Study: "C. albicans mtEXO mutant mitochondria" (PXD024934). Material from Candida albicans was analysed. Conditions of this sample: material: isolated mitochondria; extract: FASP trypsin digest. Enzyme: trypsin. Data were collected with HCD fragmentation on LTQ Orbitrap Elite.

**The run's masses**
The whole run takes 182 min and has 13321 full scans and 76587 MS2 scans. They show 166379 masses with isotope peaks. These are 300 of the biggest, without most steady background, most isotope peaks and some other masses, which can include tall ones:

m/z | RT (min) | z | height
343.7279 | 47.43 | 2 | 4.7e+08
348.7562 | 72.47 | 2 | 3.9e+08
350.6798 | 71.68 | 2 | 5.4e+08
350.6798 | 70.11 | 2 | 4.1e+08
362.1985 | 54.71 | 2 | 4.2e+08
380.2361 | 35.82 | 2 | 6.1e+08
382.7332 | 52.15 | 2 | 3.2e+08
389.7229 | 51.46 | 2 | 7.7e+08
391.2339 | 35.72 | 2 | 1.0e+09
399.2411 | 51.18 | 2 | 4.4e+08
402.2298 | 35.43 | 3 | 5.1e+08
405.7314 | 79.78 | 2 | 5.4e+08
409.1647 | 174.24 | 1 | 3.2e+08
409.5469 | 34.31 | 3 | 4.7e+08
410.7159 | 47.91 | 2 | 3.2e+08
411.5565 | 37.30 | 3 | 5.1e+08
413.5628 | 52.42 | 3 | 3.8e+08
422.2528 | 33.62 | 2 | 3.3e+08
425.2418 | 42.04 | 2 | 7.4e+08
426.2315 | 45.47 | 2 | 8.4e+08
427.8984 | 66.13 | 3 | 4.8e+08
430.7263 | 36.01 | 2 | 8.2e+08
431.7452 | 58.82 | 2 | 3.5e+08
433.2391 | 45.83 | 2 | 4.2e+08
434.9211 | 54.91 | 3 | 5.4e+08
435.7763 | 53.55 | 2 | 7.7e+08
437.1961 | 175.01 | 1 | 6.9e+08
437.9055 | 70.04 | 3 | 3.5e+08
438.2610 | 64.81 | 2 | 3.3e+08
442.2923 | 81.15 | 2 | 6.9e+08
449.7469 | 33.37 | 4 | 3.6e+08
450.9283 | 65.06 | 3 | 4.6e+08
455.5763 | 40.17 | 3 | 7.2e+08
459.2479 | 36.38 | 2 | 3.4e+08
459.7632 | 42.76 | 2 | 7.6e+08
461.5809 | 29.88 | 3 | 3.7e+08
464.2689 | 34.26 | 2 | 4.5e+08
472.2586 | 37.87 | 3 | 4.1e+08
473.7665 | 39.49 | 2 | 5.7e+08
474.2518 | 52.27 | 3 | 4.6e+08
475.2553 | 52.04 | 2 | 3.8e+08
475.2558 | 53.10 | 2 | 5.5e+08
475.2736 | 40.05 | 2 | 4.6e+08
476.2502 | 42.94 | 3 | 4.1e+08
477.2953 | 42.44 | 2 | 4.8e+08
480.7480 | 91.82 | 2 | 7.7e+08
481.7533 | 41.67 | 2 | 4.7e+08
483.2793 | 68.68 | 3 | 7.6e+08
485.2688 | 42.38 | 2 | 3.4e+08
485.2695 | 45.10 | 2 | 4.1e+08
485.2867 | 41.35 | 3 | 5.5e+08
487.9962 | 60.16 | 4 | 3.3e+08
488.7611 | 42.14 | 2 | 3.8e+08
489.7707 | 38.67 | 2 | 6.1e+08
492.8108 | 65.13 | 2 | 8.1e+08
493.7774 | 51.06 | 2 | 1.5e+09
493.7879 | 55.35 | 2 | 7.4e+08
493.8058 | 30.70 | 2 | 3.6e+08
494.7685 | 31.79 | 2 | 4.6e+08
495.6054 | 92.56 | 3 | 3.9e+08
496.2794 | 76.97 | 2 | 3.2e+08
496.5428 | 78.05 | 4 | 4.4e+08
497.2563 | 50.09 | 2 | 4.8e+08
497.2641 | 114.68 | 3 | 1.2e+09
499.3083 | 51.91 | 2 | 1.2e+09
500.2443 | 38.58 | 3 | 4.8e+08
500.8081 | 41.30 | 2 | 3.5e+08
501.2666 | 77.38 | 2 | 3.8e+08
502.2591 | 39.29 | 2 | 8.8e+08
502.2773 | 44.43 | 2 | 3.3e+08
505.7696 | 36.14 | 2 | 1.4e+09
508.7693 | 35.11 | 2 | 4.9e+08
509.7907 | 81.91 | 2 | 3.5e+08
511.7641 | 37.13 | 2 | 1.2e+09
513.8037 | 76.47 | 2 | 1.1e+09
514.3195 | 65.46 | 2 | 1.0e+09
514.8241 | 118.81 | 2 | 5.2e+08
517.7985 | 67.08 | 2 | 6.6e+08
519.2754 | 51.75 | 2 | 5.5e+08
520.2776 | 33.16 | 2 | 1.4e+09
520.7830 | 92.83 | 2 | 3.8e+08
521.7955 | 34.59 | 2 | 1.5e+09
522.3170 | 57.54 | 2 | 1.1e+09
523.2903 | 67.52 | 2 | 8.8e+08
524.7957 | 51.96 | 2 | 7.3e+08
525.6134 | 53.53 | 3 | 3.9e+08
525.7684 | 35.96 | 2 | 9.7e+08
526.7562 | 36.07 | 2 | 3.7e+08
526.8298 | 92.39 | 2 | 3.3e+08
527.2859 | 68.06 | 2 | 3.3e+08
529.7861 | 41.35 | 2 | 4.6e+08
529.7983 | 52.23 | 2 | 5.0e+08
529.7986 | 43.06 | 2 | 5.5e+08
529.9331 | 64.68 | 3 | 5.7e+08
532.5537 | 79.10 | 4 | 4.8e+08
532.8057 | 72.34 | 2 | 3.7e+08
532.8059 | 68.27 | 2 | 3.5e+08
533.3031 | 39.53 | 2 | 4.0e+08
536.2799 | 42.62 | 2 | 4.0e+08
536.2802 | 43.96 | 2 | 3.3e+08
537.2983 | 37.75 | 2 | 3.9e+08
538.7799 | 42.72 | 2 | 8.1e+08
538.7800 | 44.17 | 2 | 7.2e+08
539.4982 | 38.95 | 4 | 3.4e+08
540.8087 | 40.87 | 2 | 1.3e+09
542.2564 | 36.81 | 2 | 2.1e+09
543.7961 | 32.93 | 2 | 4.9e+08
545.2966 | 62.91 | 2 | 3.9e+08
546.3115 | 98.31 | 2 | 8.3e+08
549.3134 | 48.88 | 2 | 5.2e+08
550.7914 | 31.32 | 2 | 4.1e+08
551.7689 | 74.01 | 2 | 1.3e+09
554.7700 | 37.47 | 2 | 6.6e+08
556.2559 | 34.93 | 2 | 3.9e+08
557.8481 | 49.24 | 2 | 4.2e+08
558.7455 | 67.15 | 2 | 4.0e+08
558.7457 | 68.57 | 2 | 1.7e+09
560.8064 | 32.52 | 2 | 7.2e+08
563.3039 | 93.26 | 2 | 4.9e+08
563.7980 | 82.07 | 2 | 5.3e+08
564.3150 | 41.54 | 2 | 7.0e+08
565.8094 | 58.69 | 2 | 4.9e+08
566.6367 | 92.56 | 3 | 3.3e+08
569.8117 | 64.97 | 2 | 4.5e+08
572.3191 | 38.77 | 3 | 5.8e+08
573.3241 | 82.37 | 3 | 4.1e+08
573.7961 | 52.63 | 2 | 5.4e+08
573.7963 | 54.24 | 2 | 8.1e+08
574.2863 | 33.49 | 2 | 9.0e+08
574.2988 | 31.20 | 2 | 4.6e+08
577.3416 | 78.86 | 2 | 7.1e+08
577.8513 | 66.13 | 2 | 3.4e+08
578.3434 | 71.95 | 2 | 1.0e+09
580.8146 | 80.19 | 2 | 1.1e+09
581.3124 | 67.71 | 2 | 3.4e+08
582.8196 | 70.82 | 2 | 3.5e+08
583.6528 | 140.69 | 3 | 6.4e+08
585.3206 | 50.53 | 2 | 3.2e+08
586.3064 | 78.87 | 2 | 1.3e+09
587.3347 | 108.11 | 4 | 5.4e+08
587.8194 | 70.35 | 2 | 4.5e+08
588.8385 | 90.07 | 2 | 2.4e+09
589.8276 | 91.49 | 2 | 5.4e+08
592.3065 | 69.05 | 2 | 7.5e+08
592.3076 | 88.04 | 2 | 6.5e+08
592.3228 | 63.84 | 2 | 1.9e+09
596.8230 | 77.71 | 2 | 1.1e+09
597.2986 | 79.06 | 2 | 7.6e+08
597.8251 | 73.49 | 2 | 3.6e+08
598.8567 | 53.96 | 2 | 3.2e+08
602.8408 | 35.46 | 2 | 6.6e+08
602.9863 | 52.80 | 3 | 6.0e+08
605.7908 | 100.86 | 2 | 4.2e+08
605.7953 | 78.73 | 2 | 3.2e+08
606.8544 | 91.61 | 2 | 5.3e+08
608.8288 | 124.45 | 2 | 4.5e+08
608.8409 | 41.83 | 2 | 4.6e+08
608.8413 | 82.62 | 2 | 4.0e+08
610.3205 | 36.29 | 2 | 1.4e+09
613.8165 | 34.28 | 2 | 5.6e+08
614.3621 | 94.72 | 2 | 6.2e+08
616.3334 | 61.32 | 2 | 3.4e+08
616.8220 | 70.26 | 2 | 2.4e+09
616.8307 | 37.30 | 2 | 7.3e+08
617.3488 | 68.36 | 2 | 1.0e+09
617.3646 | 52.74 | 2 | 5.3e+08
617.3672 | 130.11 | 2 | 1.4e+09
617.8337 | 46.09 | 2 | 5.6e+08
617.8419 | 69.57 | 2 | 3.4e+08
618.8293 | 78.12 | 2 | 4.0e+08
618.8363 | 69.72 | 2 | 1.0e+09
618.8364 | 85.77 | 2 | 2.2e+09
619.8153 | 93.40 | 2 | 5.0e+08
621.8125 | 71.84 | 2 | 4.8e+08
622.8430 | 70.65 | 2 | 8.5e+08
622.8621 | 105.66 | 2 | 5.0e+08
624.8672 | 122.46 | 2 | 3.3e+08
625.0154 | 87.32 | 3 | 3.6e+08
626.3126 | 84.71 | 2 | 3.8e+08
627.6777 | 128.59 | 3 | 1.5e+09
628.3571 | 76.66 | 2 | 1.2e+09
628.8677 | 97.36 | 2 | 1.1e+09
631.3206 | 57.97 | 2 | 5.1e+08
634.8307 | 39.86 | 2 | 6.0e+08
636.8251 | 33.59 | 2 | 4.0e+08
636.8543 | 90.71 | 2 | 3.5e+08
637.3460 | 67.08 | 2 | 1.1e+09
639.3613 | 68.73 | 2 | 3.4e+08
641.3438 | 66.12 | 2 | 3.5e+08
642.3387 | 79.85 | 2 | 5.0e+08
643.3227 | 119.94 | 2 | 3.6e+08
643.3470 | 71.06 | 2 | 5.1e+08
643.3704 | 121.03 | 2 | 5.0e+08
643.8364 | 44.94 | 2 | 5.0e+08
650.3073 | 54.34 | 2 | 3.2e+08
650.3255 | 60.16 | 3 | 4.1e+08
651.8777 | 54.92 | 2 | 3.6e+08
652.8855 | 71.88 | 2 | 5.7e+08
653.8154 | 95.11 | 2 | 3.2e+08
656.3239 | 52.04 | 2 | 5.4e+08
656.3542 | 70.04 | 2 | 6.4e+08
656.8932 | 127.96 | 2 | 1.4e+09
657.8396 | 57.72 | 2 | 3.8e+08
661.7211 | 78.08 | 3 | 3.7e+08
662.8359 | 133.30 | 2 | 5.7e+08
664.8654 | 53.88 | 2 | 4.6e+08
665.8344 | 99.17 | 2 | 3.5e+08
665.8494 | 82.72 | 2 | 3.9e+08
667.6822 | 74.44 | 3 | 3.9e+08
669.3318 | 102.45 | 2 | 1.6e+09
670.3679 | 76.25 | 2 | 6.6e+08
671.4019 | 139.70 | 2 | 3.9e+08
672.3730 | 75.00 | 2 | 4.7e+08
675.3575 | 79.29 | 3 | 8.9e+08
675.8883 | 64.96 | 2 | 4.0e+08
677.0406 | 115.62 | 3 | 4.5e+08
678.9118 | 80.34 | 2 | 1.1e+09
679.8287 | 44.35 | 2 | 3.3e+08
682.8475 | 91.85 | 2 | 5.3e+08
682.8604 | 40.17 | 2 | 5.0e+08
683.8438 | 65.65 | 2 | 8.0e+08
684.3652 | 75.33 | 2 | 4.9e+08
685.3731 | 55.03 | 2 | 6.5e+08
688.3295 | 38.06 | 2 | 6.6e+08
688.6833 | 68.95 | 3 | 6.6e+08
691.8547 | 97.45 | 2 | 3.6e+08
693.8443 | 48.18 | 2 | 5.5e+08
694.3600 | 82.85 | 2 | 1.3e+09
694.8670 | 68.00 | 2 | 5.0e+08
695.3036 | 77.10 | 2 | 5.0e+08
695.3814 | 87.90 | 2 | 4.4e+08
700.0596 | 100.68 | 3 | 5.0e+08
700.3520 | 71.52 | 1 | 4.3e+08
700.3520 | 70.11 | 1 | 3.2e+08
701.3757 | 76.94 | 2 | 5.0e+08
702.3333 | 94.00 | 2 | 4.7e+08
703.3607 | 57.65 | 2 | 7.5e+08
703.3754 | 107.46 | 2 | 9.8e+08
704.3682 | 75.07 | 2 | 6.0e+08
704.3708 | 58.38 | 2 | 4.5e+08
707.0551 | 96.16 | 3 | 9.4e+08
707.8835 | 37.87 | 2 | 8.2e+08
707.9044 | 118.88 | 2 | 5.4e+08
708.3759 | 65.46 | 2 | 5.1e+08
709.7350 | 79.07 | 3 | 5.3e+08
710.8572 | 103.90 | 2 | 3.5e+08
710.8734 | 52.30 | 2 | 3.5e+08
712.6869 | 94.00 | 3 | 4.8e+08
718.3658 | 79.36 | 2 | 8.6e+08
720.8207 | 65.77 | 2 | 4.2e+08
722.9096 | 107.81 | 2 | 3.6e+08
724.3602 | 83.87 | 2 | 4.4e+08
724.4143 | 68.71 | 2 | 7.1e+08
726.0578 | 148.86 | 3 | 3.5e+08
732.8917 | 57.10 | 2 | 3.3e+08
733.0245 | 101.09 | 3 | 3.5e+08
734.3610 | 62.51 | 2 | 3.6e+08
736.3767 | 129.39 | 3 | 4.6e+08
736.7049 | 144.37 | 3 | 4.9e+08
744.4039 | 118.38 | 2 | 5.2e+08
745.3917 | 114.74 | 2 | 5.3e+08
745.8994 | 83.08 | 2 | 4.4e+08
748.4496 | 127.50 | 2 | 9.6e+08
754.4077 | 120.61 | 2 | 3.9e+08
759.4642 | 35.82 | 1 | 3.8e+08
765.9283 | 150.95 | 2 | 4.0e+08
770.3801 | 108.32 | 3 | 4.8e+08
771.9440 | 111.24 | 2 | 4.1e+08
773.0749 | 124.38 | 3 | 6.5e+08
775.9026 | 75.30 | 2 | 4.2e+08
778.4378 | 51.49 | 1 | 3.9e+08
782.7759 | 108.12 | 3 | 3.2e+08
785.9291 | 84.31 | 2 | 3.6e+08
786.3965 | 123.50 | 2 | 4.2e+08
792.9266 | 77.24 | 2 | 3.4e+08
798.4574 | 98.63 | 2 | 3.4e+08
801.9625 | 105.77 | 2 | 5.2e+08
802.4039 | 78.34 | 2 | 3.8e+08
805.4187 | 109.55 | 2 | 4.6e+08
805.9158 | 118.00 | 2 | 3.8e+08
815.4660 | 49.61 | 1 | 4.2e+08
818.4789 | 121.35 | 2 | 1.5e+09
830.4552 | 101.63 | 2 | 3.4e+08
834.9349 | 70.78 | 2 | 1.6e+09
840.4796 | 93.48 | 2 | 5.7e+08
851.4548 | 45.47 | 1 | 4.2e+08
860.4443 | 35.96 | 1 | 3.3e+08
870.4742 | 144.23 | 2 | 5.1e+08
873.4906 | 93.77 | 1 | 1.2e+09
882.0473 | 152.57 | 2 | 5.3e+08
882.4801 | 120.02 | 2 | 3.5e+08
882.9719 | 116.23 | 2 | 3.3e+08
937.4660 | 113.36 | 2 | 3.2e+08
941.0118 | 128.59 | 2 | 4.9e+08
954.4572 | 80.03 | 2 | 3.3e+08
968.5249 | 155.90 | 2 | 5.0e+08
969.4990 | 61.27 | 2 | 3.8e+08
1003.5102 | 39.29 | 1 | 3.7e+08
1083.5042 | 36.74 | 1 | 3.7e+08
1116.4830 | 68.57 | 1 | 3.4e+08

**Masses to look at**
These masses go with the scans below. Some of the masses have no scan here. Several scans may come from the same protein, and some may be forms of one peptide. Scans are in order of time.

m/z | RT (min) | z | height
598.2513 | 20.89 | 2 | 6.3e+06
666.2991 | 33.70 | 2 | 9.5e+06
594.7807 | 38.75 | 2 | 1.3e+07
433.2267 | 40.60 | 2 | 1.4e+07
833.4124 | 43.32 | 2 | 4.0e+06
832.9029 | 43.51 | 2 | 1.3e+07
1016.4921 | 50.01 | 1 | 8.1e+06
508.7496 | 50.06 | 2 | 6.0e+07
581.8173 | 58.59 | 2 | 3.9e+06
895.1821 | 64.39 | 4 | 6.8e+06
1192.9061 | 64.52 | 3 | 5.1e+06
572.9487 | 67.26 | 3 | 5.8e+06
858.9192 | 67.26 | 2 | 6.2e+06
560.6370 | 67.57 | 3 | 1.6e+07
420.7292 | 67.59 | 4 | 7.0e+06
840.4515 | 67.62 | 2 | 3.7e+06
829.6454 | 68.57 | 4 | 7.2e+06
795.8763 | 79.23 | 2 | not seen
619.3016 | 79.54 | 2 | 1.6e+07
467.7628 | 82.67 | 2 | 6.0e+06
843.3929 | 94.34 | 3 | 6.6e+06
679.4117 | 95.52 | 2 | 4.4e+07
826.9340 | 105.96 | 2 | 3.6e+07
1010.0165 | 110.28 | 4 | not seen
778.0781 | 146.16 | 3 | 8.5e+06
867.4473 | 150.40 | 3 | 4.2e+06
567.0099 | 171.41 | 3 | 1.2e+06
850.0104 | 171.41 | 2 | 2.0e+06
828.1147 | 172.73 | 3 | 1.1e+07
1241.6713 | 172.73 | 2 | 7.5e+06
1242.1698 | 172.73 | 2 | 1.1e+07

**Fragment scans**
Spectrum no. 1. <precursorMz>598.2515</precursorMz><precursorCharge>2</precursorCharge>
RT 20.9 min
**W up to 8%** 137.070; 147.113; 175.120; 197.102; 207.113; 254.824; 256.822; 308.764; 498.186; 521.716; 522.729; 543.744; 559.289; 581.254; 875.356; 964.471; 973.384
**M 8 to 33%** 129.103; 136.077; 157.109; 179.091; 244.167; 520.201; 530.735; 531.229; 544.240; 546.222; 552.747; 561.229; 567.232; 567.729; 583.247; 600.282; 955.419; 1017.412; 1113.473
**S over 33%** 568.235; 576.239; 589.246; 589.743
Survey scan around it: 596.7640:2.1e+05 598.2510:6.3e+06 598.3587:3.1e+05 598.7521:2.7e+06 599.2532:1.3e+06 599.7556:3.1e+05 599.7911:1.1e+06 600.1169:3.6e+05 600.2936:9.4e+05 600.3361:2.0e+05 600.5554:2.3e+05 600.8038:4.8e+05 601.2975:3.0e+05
Proposed sequence: unknown

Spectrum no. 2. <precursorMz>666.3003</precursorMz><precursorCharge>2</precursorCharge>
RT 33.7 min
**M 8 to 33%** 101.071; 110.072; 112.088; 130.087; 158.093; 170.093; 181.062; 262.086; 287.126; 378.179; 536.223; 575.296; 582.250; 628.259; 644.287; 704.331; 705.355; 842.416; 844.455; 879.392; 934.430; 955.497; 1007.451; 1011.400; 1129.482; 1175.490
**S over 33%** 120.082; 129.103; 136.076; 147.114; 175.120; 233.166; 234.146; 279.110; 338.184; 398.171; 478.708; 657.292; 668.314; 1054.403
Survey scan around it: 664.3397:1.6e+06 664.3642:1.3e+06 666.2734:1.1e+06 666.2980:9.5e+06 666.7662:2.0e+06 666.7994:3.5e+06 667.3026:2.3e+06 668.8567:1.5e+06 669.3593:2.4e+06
Proposed sequence: FIDTEEGGSQAR and a sodium ion in place of a proton (+21.982 Da), position not fixed by the fragments
Match confidence: 0.40
Alternative assignments: another sequence or form (confidence 0.60)
Interpreted peaks: 101.071 [Imm-Q] | 112.088 [Imm-R-NH3] | 120.082 [Imm-F] | 158.093 [y1-NH3] | 175.120 [y1] | 233.166 [a2] | 398.171 [b3] | 536.223 [y10 2+] | 575.296 [y6] | 628.259 [b5] | 657.292 [precursor-H2O 2+] | 704.331 [y7] | 934.430 [y9] | 1054.403 [y10-NH3]

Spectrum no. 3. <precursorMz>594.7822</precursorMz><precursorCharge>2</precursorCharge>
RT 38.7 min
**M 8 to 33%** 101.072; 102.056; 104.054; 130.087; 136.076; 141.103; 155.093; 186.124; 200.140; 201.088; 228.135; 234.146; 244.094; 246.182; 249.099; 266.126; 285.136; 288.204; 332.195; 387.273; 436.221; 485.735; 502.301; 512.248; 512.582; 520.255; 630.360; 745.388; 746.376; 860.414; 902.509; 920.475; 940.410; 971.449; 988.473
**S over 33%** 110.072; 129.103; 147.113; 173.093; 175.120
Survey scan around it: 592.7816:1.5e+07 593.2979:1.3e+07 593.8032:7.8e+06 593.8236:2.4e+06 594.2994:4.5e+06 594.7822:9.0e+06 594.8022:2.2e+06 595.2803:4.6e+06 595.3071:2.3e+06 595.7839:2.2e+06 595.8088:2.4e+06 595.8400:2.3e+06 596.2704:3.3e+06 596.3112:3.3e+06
Proposed sequence: AEQDDGADVLR
Match confidence: 0.99
Interpreted peaks: 101.072 [Imm-Q] | 102.056 [Imm-E] | 173.093 [a2] | 175.120 [y1] | 201.088 [b2] | 244.094 [int(DGA)] | 288.204 [y2] | 387.273 [y3] | 485.735 [y9-H2O 2+] | 502.301 [y4] | 630.360 [y6] | 745.388 [y7] | 860.414 [y8] | 971.449 [y9-NH3] | 988.473 [y9]

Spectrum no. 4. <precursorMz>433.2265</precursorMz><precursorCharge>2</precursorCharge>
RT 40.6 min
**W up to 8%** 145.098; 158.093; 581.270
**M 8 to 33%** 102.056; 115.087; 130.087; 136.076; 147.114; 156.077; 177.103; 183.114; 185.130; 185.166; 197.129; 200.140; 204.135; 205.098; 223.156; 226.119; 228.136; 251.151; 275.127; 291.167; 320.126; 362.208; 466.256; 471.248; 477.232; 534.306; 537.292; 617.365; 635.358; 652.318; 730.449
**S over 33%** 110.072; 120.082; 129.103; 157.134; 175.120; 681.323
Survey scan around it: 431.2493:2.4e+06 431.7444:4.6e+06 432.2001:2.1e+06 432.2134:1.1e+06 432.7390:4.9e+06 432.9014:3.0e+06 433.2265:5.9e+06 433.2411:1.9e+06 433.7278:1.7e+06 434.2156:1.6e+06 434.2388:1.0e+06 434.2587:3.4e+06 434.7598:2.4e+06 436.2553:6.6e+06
Proposed sequence: AIGFDASGK
Match confidence: 0.99
Interpreted peaks: 120.082 [Imm-F] | 129.103 [y1-H2O] | 130.087 [y1-NH3] | 147.114 [y1] | 157.134 [a2] | 185.130 [b2] | 204.135 [y2] | 291.167 [y3] | 320.126 [int(GFD)] | 362.208 [y4] | 477.232 [y5] | 681.323 [y7]

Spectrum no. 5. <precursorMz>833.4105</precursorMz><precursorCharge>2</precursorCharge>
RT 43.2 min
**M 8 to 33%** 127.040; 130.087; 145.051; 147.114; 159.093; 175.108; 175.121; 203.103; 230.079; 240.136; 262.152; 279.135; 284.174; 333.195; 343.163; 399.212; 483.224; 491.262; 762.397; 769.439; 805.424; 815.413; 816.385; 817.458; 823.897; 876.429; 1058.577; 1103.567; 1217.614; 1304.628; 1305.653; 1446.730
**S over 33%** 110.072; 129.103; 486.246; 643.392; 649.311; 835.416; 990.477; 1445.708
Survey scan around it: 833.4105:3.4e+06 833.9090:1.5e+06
Proposed sequence: TTGTSNLNNIYSHSR at M+1
Match confidence: 0.99
Interpreted peaks: 110.072 [Imm-H] | 175.108 [a2] | 175.121 [y1] | 203.103 [b2] | 262.152 [y2] | 343.163 [b4-H2O] | 399.212 [y3] | 486.246 [y4] | 649.311 [y5] | 762.397 [y6] | 823.897 [precursor-H2O 2+] | 876.429 [y7] | 990.477 [y8] | 1103.567 [y9] | 1217.614 [y10] | 1304.628 [y11] | 1445.708 [y13-NH3]

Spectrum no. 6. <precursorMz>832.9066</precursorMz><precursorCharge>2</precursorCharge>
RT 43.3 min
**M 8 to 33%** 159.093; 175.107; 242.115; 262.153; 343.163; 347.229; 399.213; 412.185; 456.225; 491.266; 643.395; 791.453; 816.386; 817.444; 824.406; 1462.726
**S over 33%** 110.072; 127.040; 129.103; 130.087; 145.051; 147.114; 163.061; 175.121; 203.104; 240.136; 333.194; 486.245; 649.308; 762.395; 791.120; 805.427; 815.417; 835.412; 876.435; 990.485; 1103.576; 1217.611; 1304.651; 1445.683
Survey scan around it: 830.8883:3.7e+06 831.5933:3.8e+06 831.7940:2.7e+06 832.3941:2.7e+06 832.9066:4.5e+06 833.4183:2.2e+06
Proposed sequence: TTGTSNLNNIYSHSR
Match confidence: 0.99
Interpreted peaks: 110.072 [Imm-H] | 175.107 [a2] | 175.121 [y1] | 203.104 [b2] | 242.115 [b3-H2O] | 262.153 [y2] | 343.163 [b4-H2O] | 399.213 [y3] | 456.225 [int(NLNN)] | 486.245 [y4] | 649.308 [y5] | 762.395 [y6] | 824.406 [precursor-NH3 2+] | 876.435 [y7] | 990.485 [y8] | 1103.576 [y9] | 1217.611 [y10] | 1304.651 [y11] | 1445.683 [y13-NH3] | 1462.726 [y13]

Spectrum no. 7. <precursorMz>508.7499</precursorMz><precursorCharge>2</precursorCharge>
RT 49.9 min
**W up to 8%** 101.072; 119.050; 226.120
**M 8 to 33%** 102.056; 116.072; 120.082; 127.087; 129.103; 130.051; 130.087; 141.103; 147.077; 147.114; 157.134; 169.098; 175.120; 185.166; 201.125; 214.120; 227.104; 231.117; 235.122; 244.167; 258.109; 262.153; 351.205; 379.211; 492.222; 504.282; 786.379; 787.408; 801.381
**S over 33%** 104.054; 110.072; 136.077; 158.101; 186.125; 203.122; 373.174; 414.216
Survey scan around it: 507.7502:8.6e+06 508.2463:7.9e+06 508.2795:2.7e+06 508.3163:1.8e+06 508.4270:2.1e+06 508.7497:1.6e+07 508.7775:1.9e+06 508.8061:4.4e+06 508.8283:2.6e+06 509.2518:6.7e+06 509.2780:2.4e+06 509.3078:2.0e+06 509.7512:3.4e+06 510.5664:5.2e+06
Proposed sequence: MVYLHPEQ
Match confidence: 0.85
Alternative assignments: another sequence or form (confidence 0.15)
Interpreted peaks: 101.072 [Imm-Q] | 102.056 [Imm-E] | 104.054 [Imm-M] | 110.072 [Imm-H] | 130.051 [y1-NH3] | 136.077 [Imm-Y] | 147.077 [y1] | 203.122 [a2] | 227.104 [int(PE)] | 231.117 [b2] | 258.109 [y2-H2O] | 373.174 [y3] | 414.216 [int(YLH)] | 492.222 [y4-H2O] | 786.379 [y6]

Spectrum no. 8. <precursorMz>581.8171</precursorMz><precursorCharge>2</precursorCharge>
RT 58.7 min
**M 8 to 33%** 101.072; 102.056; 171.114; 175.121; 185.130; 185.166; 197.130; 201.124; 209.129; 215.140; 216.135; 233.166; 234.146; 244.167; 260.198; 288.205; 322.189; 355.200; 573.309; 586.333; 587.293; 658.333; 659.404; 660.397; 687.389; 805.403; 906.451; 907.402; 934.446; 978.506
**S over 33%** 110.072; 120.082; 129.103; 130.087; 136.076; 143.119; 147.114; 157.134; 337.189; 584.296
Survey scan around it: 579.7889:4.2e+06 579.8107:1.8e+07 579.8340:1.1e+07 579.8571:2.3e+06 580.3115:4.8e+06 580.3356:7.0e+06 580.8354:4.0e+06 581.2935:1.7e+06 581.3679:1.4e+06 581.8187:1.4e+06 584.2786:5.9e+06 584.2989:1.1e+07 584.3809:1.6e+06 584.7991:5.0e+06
Proposed sequence: ALAGYTPSNLR
Match confidence: 0.80
Alternative assignments: another sequence or form (confidence 0.20)
Interpreted peaks: 136.076 [Imm-Y] | 157.134 [a2] | 175.121 [y1] | 185.130 [b2] | 288.205 [y2] | 573.309 [precursor-NH3 2+] | 586.333 [y5] | 687.389 [y6] | 978.506 [y9]

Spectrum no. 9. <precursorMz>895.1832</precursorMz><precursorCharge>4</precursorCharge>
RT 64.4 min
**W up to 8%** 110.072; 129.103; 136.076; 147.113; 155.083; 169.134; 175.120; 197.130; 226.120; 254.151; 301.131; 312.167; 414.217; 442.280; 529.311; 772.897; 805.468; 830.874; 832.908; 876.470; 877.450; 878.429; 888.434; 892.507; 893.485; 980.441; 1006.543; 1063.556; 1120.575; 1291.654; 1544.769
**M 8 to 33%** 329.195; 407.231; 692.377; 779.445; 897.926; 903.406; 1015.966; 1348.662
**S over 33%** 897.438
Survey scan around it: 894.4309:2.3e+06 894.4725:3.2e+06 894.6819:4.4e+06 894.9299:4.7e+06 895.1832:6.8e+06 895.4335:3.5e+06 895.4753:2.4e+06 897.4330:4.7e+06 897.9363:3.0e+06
Proposed sequence: MQHQNQQQLHDTTSQPGAPVGGGGGGGGSIYSLPGR at M+3
Match confidence: 0.90
Interpreted peaks: 110.072 [Imm-H] | 136.076 [Imm-Y] | 175.120 [y1] | 226.120 [int(PGA)] | 254.151 [int(PVG)] | 312.167 [y3-NH3] | 329.195 [y3] | 442.280 [y4] | 529.311 [y5] | 692.377 [y6] | 772.897 [y18 2+] | 805.468 [y7] | 830.874 [b14-NH3 2+] | 903.406 [b15 2+] | 980.441 [b17 2+] | 1006.543 [y10] | 1015.966 [b18 2+] | 1063.556 [y11] | 1120.575 [y12] | 1291.654 [y15] | 1348.662 [y16] | 1544.769 [y18]

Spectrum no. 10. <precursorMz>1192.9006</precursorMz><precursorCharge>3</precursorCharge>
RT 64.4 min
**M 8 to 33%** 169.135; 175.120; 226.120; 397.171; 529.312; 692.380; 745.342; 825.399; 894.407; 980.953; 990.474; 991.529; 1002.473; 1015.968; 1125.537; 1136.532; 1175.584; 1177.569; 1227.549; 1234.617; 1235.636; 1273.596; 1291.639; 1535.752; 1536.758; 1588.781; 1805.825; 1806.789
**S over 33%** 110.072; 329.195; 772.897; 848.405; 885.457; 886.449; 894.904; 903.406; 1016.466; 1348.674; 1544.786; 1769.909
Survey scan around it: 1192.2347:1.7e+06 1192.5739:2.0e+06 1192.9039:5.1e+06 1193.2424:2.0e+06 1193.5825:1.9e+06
Proposed sequence: MQHQNQQQLHDTTSQPGAPVGGGGGGGGSIYSLPGR at M+2
Match confidence: 0.75
Alternative assignments: MQHQNQQQLHDTTSQ(deam)PGAPVGGGGGGGGSIYSLPGR at M+1 (confidence 0.10)
The extra dalton could be deamidation or an isotope peak.
Interpreted peaks (top candidate): 110.072 [Imm-H] | 175.120 [y1] | 226.120 [int(QP)] | 329.195 [y3] | 397.171 [b3] | 529.312 [y5] | 692.380 [y6] | 745.342 [b12 2+] | 772.897 [y18 2+] | 885.457 [y21 2+] | 894.407 [b15-H2O 2+] | 894.904 [b15-NH3 2+] | 903.406 [b15 2+] | 1015.968 [b18 2+] | 1016.466 [b18 2+ 13C] | 1136.532 [b9] | 1234.617 [y14] | 1273.596 [b10] | 1291.639 [y15] | 1348.674 [y16] | 1544.786 [y18] | 1769.909 [y21] | 1805.825 [b15]

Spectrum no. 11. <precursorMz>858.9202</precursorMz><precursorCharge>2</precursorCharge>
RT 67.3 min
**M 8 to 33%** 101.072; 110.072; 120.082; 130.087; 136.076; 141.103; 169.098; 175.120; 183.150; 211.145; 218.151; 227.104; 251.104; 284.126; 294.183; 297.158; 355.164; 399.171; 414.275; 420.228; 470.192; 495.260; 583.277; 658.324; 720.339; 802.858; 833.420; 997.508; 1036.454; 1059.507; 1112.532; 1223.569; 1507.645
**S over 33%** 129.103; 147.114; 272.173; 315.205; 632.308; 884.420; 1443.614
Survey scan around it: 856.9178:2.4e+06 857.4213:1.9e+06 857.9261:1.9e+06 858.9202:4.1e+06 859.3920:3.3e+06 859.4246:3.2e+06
Proposed sequence: KANYQDLPEYSNFK
Match confidence: 0.99
Interpreted peaks: 101.072 [Imm-Q] | 120.082 [Imm-F] | 129.103 [y1-H2O] | 130.087 [y1-NH3] | 136.076 [Imm-Y] | 147.114 [y1] | 294.183 [y2] | 297.158 [b3-NH3] | 495.260 [y4] | 658.324 [y5] | 720.339 [b6] | 833.420 [b7] | 884.420 [y7] | 997.508 [y8] | 1112.532 [y9] | 1223.569 [y10-NH3]
Probable co-eluting peptide: IPADADVDDC(cam)TMVPAK (2+), giving 211.145 [b2] | 218.151 [y2] | 315.205 [y3] | 414.275 [y4] | 583.277 [b6] | 1036.454 [y9] | 1507.645 [y14]

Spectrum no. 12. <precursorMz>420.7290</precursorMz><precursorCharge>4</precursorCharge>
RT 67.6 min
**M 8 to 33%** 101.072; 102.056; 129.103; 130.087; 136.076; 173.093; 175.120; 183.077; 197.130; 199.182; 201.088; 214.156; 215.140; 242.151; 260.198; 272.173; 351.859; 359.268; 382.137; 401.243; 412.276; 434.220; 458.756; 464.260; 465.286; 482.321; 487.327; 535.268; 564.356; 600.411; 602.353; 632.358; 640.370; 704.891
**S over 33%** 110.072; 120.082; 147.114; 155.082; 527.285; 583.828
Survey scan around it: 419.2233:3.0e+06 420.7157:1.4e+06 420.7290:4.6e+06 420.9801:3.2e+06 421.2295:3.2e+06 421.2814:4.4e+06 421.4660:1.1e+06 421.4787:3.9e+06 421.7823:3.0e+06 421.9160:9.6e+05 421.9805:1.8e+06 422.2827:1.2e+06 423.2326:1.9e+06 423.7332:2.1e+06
Proposed sequence: EAAELLHDRYPLPR
Match confidence: 0.99
Interpreted peaks: 102.056 [a1] | 110.072 [Imm-H] | 136.076 [Imm-Y] | 173.093 [a2] | 175.120 [y1] | 183.077 [b2-H2O] | 201.088 [b2] | 272.173 [y2] | 351.859 [y8 3+] | 401.243 [y6 2+] | 458.756 [y7 2+] | 465.286 [y4-NH3] | 527.285 [y8 2+] | 583.828 [y9 2+] | 640.370 [y10 2+] | 704.891 [y11 2+]

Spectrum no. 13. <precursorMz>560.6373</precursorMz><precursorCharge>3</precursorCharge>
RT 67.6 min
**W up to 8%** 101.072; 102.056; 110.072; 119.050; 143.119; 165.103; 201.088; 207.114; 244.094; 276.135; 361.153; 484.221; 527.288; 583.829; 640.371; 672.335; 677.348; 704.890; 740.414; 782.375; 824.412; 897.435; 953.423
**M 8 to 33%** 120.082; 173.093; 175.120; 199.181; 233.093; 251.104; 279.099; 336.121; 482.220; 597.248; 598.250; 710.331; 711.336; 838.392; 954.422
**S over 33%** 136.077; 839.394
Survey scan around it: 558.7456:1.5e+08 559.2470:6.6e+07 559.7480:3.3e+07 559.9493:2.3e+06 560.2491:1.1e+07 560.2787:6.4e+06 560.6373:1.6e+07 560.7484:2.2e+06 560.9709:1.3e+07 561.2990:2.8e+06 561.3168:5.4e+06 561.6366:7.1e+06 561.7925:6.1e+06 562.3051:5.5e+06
The same neutral mass as scan 12, at another charge and at about the same time. Shared peaks include that scan's b2, y1, y8 2+, y9 2+, y10 2+ and y11 2+.
Proposed sequence: EAAELLHDRYPLPR
Match confidence: 0.90
Interpreted peaks: 102.056 [a1] | 110.072 [Imm-H] | 136.077 [Imm-Y] | 173.093 [a2] | 175.120 [y1] | 201.088 [b2] | 527.288 [y8 2+] | 583.829 [y9 2+] | 640.371 [y10 2+] | 704.890 [y11 2+] | 740.414 [y12 2+]

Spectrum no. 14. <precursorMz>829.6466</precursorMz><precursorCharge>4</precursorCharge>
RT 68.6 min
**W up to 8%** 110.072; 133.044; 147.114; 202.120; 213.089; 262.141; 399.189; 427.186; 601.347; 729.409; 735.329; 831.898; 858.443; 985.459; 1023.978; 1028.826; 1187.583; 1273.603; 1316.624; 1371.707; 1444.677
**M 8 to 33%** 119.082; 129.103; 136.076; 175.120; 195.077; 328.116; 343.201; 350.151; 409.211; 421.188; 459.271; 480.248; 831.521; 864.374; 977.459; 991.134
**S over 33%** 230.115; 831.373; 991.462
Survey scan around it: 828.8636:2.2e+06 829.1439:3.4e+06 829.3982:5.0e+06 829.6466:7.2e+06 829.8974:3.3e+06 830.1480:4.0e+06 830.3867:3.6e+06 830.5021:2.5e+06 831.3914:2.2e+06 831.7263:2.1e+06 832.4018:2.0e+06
Proposed sequence: unidentified

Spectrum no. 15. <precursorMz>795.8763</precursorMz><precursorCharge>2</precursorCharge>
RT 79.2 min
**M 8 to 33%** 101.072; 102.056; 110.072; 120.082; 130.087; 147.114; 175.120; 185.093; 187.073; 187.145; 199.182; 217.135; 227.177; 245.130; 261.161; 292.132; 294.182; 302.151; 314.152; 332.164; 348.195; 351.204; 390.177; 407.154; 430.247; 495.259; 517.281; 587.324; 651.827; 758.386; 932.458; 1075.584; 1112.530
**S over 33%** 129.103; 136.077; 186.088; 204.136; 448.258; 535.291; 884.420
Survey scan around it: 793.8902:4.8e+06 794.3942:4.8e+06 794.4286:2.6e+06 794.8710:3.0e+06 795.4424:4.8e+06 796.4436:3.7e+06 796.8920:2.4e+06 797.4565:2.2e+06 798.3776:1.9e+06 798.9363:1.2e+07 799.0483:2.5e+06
Proposed sequence: ANYQDLPEYSNFK at M+2
Match confidence: 0.98
Interpreted peaks: 101.072 [Imm-Q] | 102.056 [Imm-E] | 120.082 [Imm-F] | 129.103 [y1-H2O] | 130.087 [y1-NH3] | 136.077 [Imm-Y] | 147.114 [y1] | 186.088 [b2] | 294.182 [y2] | 495.259 [y4] | 884.420 [y7] | 1112.530 [y9]

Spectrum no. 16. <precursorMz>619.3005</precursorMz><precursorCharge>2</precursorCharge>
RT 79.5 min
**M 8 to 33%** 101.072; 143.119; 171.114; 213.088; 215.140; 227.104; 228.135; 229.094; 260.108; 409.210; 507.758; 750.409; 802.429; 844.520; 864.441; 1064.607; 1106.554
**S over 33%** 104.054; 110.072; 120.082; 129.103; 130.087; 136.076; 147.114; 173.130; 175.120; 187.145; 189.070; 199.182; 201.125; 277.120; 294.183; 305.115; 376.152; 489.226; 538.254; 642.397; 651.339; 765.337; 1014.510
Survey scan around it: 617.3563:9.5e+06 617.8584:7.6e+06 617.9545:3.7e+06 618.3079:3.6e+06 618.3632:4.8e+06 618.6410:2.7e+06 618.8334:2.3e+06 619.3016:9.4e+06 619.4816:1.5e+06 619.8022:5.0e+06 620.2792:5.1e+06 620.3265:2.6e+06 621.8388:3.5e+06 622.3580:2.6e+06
Proposed sequence: MGANNVIEDFK
Match confidence: 0.99
Interpreted peaks: 104.054 [Imm-M] | 120.082 [Imm-F] | 129.103 [y1-H2O] | 130.087 [y1-NH3] | 147.114 [y1] | 189.070 [b2] | 229.094 [int(NN)] | 260.108 [b3] | 294.183 [y2] | 409.210 [y3] | 538.254 [y4] | 651.339 [y5] | 750.409 [y6] | 1106.554 [y10]

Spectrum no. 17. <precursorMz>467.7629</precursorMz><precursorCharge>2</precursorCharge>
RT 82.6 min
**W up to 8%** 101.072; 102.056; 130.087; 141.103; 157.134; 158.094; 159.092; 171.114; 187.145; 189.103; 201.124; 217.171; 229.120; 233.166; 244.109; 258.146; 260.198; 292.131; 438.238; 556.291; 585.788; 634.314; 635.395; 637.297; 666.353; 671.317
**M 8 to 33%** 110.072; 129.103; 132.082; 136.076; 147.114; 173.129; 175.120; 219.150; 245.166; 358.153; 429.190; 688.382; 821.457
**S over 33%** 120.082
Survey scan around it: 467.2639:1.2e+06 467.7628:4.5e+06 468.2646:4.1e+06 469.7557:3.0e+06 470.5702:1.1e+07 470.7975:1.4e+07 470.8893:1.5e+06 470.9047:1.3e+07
Proposed sequence: FVGWNALK
Match confidence: 0.90
Interpreted peaks: 120.082 [Imm-F] | 129.103 [y1-H2O] | 130.087 [y1-NH3] | 147.114 [y1] | 159.092 [Imm-W] | 219.150 [a2] | 244.109 [int(GW)] | 260.198 [y2] | 358.153 [int(GWN)] | 429.190 [int(GWNA)] | 688.382 [y6]

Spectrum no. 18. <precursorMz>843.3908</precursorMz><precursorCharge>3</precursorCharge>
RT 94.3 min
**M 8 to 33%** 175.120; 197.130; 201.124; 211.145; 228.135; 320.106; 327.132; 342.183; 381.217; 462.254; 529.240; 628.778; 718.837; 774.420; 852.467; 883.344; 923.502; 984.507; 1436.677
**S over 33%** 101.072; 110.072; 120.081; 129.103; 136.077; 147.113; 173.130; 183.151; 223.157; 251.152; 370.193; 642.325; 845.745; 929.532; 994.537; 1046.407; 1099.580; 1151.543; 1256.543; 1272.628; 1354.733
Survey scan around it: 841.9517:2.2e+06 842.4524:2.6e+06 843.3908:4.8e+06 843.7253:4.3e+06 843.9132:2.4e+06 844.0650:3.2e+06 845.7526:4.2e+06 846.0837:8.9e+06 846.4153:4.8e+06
Proposed sequence: QREDLPIAAYDPIYC(cam)SNQSC(cam)K
Match confidence: 0.99
Interpreted peaks: 101.072 [a1] | 129.103 [y1-H2O] | 136.077 [Imm-Y] | 147.113 [y1] | 370.193 [b6 2+] | 462.254 [b8 2+] | 529.240 [b4] | 628.778 [y10 2+] | 642.325 [b5] | 852.467 [b7] | 883.344 [y7] | 923.502 [b8] | 994.537 [b9] | 1046.407 [y8] | 1256.543 [y10] | 1272.628 [b11]

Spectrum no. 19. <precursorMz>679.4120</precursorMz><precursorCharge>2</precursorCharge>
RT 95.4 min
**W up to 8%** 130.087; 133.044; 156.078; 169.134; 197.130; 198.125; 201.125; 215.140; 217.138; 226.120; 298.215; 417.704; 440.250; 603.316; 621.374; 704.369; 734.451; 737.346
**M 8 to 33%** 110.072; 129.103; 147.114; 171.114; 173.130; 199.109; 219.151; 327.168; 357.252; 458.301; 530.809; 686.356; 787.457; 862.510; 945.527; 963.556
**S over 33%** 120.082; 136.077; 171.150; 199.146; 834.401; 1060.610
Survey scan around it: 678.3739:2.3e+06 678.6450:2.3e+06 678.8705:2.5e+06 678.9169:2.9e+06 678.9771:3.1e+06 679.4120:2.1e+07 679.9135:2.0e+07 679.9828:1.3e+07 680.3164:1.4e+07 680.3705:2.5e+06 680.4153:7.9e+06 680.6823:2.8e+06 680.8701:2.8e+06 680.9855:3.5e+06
Proposed sequence: VVVPTGALYTPLK
Match confidence: 0.99
Interpreted peaks: 129.103 [y1-H2O] | 130.087 [y1-NH3] | 136.077 [Imm-Y] | 147.114 [y1] | 169.134 [int(VP-CO)] | 171.114 [int(PT-CO)] | 171.150 [a2] | 197.130 [int(VP)] | 199.109 [int(PT)] | 199.146 [b2] | 298.215 [b3] | 327.168 [int(PTGA)] | 357.252 [y3] | 458.301 [y4] | 530.809 [y10 2+] | 603.316 [int(PTGALY)] | 734.451 [y6] | 862.510 [y8] | 963.556 [y9] | 1060.610 [y10]

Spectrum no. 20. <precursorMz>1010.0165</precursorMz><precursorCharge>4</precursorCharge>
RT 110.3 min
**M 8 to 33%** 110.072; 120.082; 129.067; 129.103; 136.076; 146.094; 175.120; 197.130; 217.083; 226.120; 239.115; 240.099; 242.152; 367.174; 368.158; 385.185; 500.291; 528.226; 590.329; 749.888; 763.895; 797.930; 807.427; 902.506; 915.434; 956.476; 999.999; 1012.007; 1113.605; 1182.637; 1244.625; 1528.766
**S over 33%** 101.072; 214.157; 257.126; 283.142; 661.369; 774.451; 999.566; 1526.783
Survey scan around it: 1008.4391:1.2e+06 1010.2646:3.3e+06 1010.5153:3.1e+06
Proposed sequence: QISEMLNRPISTQLMQQQQQQPGQMNPQLANSLTR
Match confidence: 0.90
Interpreted peaks: 101.072 [a1] | 175.120 [y1] | 214.157 [a2] | 217.083 [int(SE)] | 226.120 [int(QP)] | 242.152 [b2] | 257.126 [int(QQ)] | 283.142 [int(QPG)] | 385.185 [int(QQQ)] | 500.291 [y9 2+] | 528.226 [int(PGQMN)] | 590.329 [y5] | 661.369 [y6] | 749.888 [b13 2+] | 763.895 [y14 2+] | 774.451 [y7] | 797.930 [b14-NH3 2+] | 902.506 [y8] | 999.566 [y9] | 1113.605 [y10] | 1182.637 [b10] | 1526.783 [y14]

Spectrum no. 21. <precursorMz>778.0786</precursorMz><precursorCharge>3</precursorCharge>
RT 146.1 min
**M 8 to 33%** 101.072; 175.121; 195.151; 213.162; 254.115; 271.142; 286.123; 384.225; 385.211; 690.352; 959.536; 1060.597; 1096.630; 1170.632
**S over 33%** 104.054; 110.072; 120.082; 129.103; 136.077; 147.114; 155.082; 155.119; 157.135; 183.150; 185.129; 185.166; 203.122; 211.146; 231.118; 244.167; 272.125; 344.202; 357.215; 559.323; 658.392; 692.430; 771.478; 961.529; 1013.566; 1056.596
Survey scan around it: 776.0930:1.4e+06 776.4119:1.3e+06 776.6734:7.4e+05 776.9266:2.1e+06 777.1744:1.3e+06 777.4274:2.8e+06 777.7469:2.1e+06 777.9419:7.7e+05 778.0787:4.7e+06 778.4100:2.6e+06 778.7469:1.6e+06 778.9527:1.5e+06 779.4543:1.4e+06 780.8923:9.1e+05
Proposed sequence: VMLFAAGPC(cam)TLNPGMIVGNQLK at M+1
Match confidence: 0.90
Interpreted peaks: 101.072 [Imm-Q] | 104.054 [Imm-M] | 120.082 [Imm-F] | 129.103 [y1-H2O] | 147.114 [y1] | 155.082 [int(GP)] | 185.166 [int(IV-CO)] | 203.122 [a2] | 213.162 [int(IV)] | 231.118 [b2] | 271.142 [int(VGN)] | 286.123 [int(PGM)] | 344.202 [b3] | 384.225 [int(IVGN)] | 559.323 [y5] | 658.392 [y6] | 771.478 [y7] | 959.536 [y9] | 1056.596 [y10] | 1170.632 [y11]

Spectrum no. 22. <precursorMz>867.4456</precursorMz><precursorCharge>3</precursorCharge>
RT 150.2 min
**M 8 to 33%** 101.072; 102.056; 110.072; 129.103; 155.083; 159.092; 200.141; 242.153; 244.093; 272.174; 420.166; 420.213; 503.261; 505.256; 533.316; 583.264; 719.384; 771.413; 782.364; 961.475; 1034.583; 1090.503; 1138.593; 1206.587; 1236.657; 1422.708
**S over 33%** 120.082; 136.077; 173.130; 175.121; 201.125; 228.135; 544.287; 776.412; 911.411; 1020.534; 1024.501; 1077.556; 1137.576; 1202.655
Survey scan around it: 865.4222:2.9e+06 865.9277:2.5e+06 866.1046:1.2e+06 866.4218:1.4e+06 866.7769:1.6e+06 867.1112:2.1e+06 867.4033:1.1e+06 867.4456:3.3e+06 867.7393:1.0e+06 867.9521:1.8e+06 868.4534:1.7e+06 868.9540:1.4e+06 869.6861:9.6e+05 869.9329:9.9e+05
Proposed sequence: no reliable match

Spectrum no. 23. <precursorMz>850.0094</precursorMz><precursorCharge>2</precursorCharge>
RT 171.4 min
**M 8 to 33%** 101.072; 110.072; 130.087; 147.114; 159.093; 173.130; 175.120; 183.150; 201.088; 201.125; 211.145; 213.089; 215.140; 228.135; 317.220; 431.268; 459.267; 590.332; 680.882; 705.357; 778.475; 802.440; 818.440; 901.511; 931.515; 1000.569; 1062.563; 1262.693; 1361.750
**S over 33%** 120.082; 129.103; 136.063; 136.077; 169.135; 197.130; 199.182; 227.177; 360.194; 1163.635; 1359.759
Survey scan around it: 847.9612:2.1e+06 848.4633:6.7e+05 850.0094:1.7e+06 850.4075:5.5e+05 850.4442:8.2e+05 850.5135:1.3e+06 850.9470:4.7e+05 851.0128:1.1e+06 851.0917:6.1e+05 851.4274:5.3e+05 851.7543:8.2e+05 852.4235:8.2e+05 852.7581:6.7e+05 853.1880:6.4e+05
Proposed sequence: LIIPVYVVQELDGLK
Match confidence: 0.99
Interpreted peaks: 101.072 [Imm-Q] | 129.103 [y1-H2O] | 130.087 [y1-NH3] | 136.077 [Imm-Y] | 147.114 [y1] | 169.135 [int(PV-CO)] | 183.150 [int(IP-CO)] | 197.130 [int(PV)] | 199.182 [a2] | 211.145 [int(IP)] | 227.177 [b2] | 228.135 [int(VQ)] | 317.220 [y3] | 360.194 [int(PVY)] | 802.440 [y7] | 901.511 [y8] | 1000.569 [y9] | 1163.635 [y10] | 1262.693 [y11] | 1359.759 [y12]

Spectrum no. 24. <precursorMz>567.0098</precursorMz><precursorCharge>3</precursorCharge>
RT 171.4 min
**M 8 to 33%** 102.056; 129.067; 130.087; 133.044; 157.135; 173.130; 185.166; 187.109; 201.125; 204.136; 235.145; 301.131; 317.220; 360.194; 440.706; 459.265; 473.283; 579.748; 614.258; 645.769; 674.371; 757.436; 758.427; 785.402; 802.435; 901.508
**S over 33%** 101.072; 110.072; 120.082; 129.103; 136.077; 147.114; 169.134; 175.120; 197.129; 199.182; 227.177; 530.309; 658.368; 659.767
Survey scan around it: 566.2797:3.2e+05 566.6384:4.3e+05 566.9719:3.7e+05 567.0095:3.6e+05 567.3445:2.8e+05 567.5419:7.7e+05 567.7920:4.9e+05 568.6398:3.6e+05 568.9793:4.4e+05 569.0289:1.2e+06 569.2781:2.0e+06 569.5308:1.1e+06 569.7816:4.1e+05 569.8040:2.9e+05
The same neutral mass as scan 23, at another charge and at about the same time. The peaks in common include that scan's b2, y1, y3, y7 and y8.
Proposed sequence: LIIPVYVVQELDGLK
Match confidence: 0.90
Interpreted peaks: 101.072 [Imm-Q] | 102.056 [Imm-E] | 129.103 [y1-H2O] | 130.087 [y1-NH3] | 136.077 [Imm-Y] | 147.114 [y1] | 199.182 [a2] | 227.177 [b2] | 317.220 [y3] | 360.194 [int(PVY)] | 459.265 [int(PVYV)] | 473.283 [int(IPVY)] | 674.371 [y6] | 785.402 [y7-NH3] | 802.435 [y7] | 901.508 [y8]

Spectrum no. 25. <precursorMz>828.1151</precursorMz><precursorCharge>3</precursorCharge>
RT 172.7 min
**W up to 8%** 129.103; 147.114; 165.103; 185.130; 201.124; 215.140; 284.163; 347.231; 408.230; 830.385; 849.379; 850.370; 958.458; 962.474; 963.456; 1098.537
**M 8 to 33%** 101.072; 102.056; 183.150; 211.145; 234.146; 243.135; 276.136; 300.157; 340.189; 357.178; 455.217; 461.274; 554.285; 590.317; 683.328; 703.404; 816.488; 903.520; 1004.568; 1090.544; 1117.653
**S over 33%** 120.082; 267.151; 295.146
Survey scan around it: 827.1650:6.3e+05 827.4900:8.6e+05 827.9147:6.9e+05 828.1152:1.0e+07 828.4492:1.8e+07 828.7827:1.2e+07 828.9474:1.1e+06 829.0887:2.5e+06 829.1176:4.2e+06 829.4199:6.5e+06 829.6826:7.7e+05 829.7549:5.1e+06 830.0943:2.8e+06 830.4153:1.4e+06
Proposed sequence: FFLPLEDVEFQLTSILENLSK
Match confidence: 0.99
Interpreted peaks: 101.072 [Imm-Q] | 102.056 [Imm-E] | 120.082 [Imm-F] | 129.103 [y1-H2O] | 147.114 [y1] | 183.150 [int(LP-CO)] | 201.124 [int(SI)] | 211.145 [int(LP)] | 215.140 [int(LT)] | 234.146 [y2] | 243.135 [int(LE)] | 267.151 [a2] | 276.136 [int(FQ)] | 295.146 [b2] | 340.189 [int(PLE)] | 347.231 [y3] | 357.178 [int(LEN)] | 408.230 [b3] | 455.217 [int(PLED)] | 461.274 [y4] | 554.285 [int(PLEDV)] | 590.317 [y5] | 683.328 [int(PLEDVE)] | 703.404 [y6] | 816.488 [y7] | 903.520 [y8] | 1004.568 [y9] | 1090.544 [b9] | 1117.653 [y10]

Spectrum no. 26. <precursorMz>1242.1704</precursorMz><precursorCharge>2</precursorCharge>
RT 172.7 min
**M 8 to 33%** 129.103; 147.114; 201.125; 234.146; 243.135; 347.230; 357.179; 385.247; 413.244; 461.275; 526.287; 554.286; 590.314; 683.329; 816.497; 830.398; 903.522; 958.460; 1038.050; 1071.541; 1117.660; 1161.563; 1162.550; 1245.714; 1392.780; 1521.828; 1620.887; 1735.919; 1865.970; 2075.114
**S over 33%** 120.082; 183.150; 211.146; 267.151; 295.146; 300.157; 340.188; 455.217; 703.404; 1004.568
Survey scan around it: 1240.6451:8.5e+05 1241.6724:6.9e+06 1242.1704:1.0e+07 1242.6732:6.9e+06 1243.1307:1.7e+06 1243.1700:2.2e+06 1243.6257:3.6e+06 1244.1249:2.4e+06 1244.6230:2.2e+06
Proposed sequence: FFLPLEDVEFQLTSILENLSK at M+1
Match confidence: 0.99
Interpreted peaks: 120.082 [Imm-F] | 129.103 [y1-H2O] | 147.114 [y1] | 183.150 [int(LP-CO)] | 201.125 [int(SI)] | 211.146 [int(LP)] | 234.146 [y2] | 243.135 [int(LE)] | 267.151 [a2] | 295.146 [b2] | 340.188 [int(PLE)] | 347.230 [y3] | 357.179 [int(LEN)] | 455.217 [int(PLED)] | 461.275 [y4] | 554.286 [int(PLEDV)] | 590.314 [y5] | 683.329 [int(PLEDVE)] | 703.404 [y6] | 816.497 [y7] | 903.522 [y8] | 1004.568 [y9] | 1038.050 [y18 2+] | 1117.660 [y10] | 1245.714 [y11] | 1392.780 [y12] | 1521.828 [y13] | 1620.887 [y14] | 1735.919 [y15] | 2075.114 [y18]

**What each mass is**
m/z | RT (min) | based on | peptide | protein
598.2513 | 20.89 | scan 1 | unknown | -
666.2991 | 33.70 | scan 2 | FIDTEEGGSQAR, carrying a sodium ion in place of a proton (+21.982 Da) at an undetermined site (only a guess) | SEC23, if the peptide is right
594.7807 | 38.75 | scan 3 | AEQDDGADVLR | SEC23
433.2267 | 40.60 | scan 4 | AIGFDASGK | Mitochondrial 37S ribosomal protein MRPS35 (A0A1D8PHE0)
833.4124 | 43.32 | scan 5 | TTGTSNLNNIYSHSR at M+1 | ACB domain-containing protein (A0A1D8PJD5)
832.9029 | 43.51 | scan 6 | TTGTSNLNNIYSHSR | ACB domain-containing protein (A0A1D8PJD5)
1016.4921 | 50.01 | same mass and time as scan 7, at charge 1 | MVYLHPEQ | Mitochondrial 37S ribosomal protein MRPS35 (A0A1D8PHE0)
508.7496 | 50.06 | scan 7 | MVYLHPEQ | Mitochondrial 37S ribosomal protein MRPS35 (A0A1D8PHE0)
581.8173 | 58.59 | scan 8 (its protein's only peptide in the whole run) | ALAGYTPSNLR (uncertain) | PEX1, if the peptide is right (rests on one peptide)
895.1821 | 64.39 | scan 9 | MQHQNQQQLHDTTSQPGAPVGGGGGGGGSIYSLPGR at M+3 | ACB domain-containing protein (A0A1D8PJD5)
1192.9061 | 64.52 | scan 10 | MQHQNQQQLHDTTSQPGAPVGGGGGGGGSIYSLPGR at M+2 (uncertain) | ACB domain-containing protein (A0A1D8PJD5)
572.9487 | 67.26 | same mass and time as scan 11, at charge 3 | KANYQDLPEYSNFK | SEC23
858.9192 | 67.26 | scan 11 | KANYQDLPEYSNFK | SEC23
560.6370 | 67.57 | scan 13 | EAAELLHDRYPLPR | SEC23
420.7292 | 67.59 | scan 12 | EAAELLHDRYPLPR | SEC23
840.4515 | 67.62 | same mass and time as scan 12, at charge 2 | EAAELLHDRYPLPR | SEC23
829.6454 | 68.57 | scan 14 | unknown | -
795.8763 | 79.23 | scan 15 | ANYQDLPEYSNFK at M+2 | SEC23
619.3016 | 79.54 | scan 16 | MGANNVIEDFK | ACB domain-containing protein (A0A1D8PJD5)
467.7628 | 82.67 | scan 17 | FVGWNALK | ACB domain-containing protein (A0A1D8PJD5)
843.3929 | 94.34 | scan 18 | QREDLPIAAYDPIYC(cam)SNQSC(cam)K | SEC23
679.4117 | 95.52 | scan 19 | VVVPTGALYTPLK | SEC23
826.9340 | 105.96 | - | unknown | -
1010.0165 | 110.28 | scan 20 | QISEMLNRPISTQLMQQQQQQPGQMNPQLANSLTR | SEC23
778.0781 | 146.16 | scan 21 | VMLFAAGPC(cam)TLNPGMIVGNQLK at M+1 | SEC23
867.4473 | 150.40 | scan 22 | unknown | -
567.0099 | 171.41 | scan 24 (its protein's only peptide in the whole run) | LIIPVYVVQELDGLK | Transcriptional protein SWT1 (A0A1D8PQL9) (rests on one peptide)
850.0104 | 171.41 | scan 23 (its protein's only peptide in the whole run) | LIIPVYVVQELDGLK | Transcriptional protein SWT1 (A0A1D8PQL9) (rests on one peptide)
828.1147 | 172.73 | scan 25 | FFLPLEDVEFQLTSILENLSK | SEC23
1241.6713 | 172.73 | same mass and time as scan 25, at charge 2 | FFLPLEDVEFQLTSILENLSK | SEC23
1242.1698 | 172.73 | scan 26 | FFLPLEDVEFQLTSILENLSK at M+1 | SEC23

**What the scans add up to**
- Scans 3, 11, 12, 13, 15, 18, 19, 20, 21, 25 and 26: 9 peptides of Protein transport protein SEC23 (SEC23, Q5A455). These scans cover residues 29-62, 193-248, 285-306, 528-538, 663-676 and 685-698 of its 762 residues. Scan 2 may belong here too.
- Scans 4 and 7: 2 peptides of Mitochondrial 37S ribosomal protein MRPS35 (CAALFM_C205300CA, A0A1D8PHE0). These scans cover residues 298-314 of its 314 residues.
- Scans 5, 6, 9, 10, 16 and 17: 4 peptides of ACB domain-containing protein (CAALFM_C302120WA, A0A1D8PJD5). These scans cover residues 164-178, 194-240 and 297-304 of its 376 residues.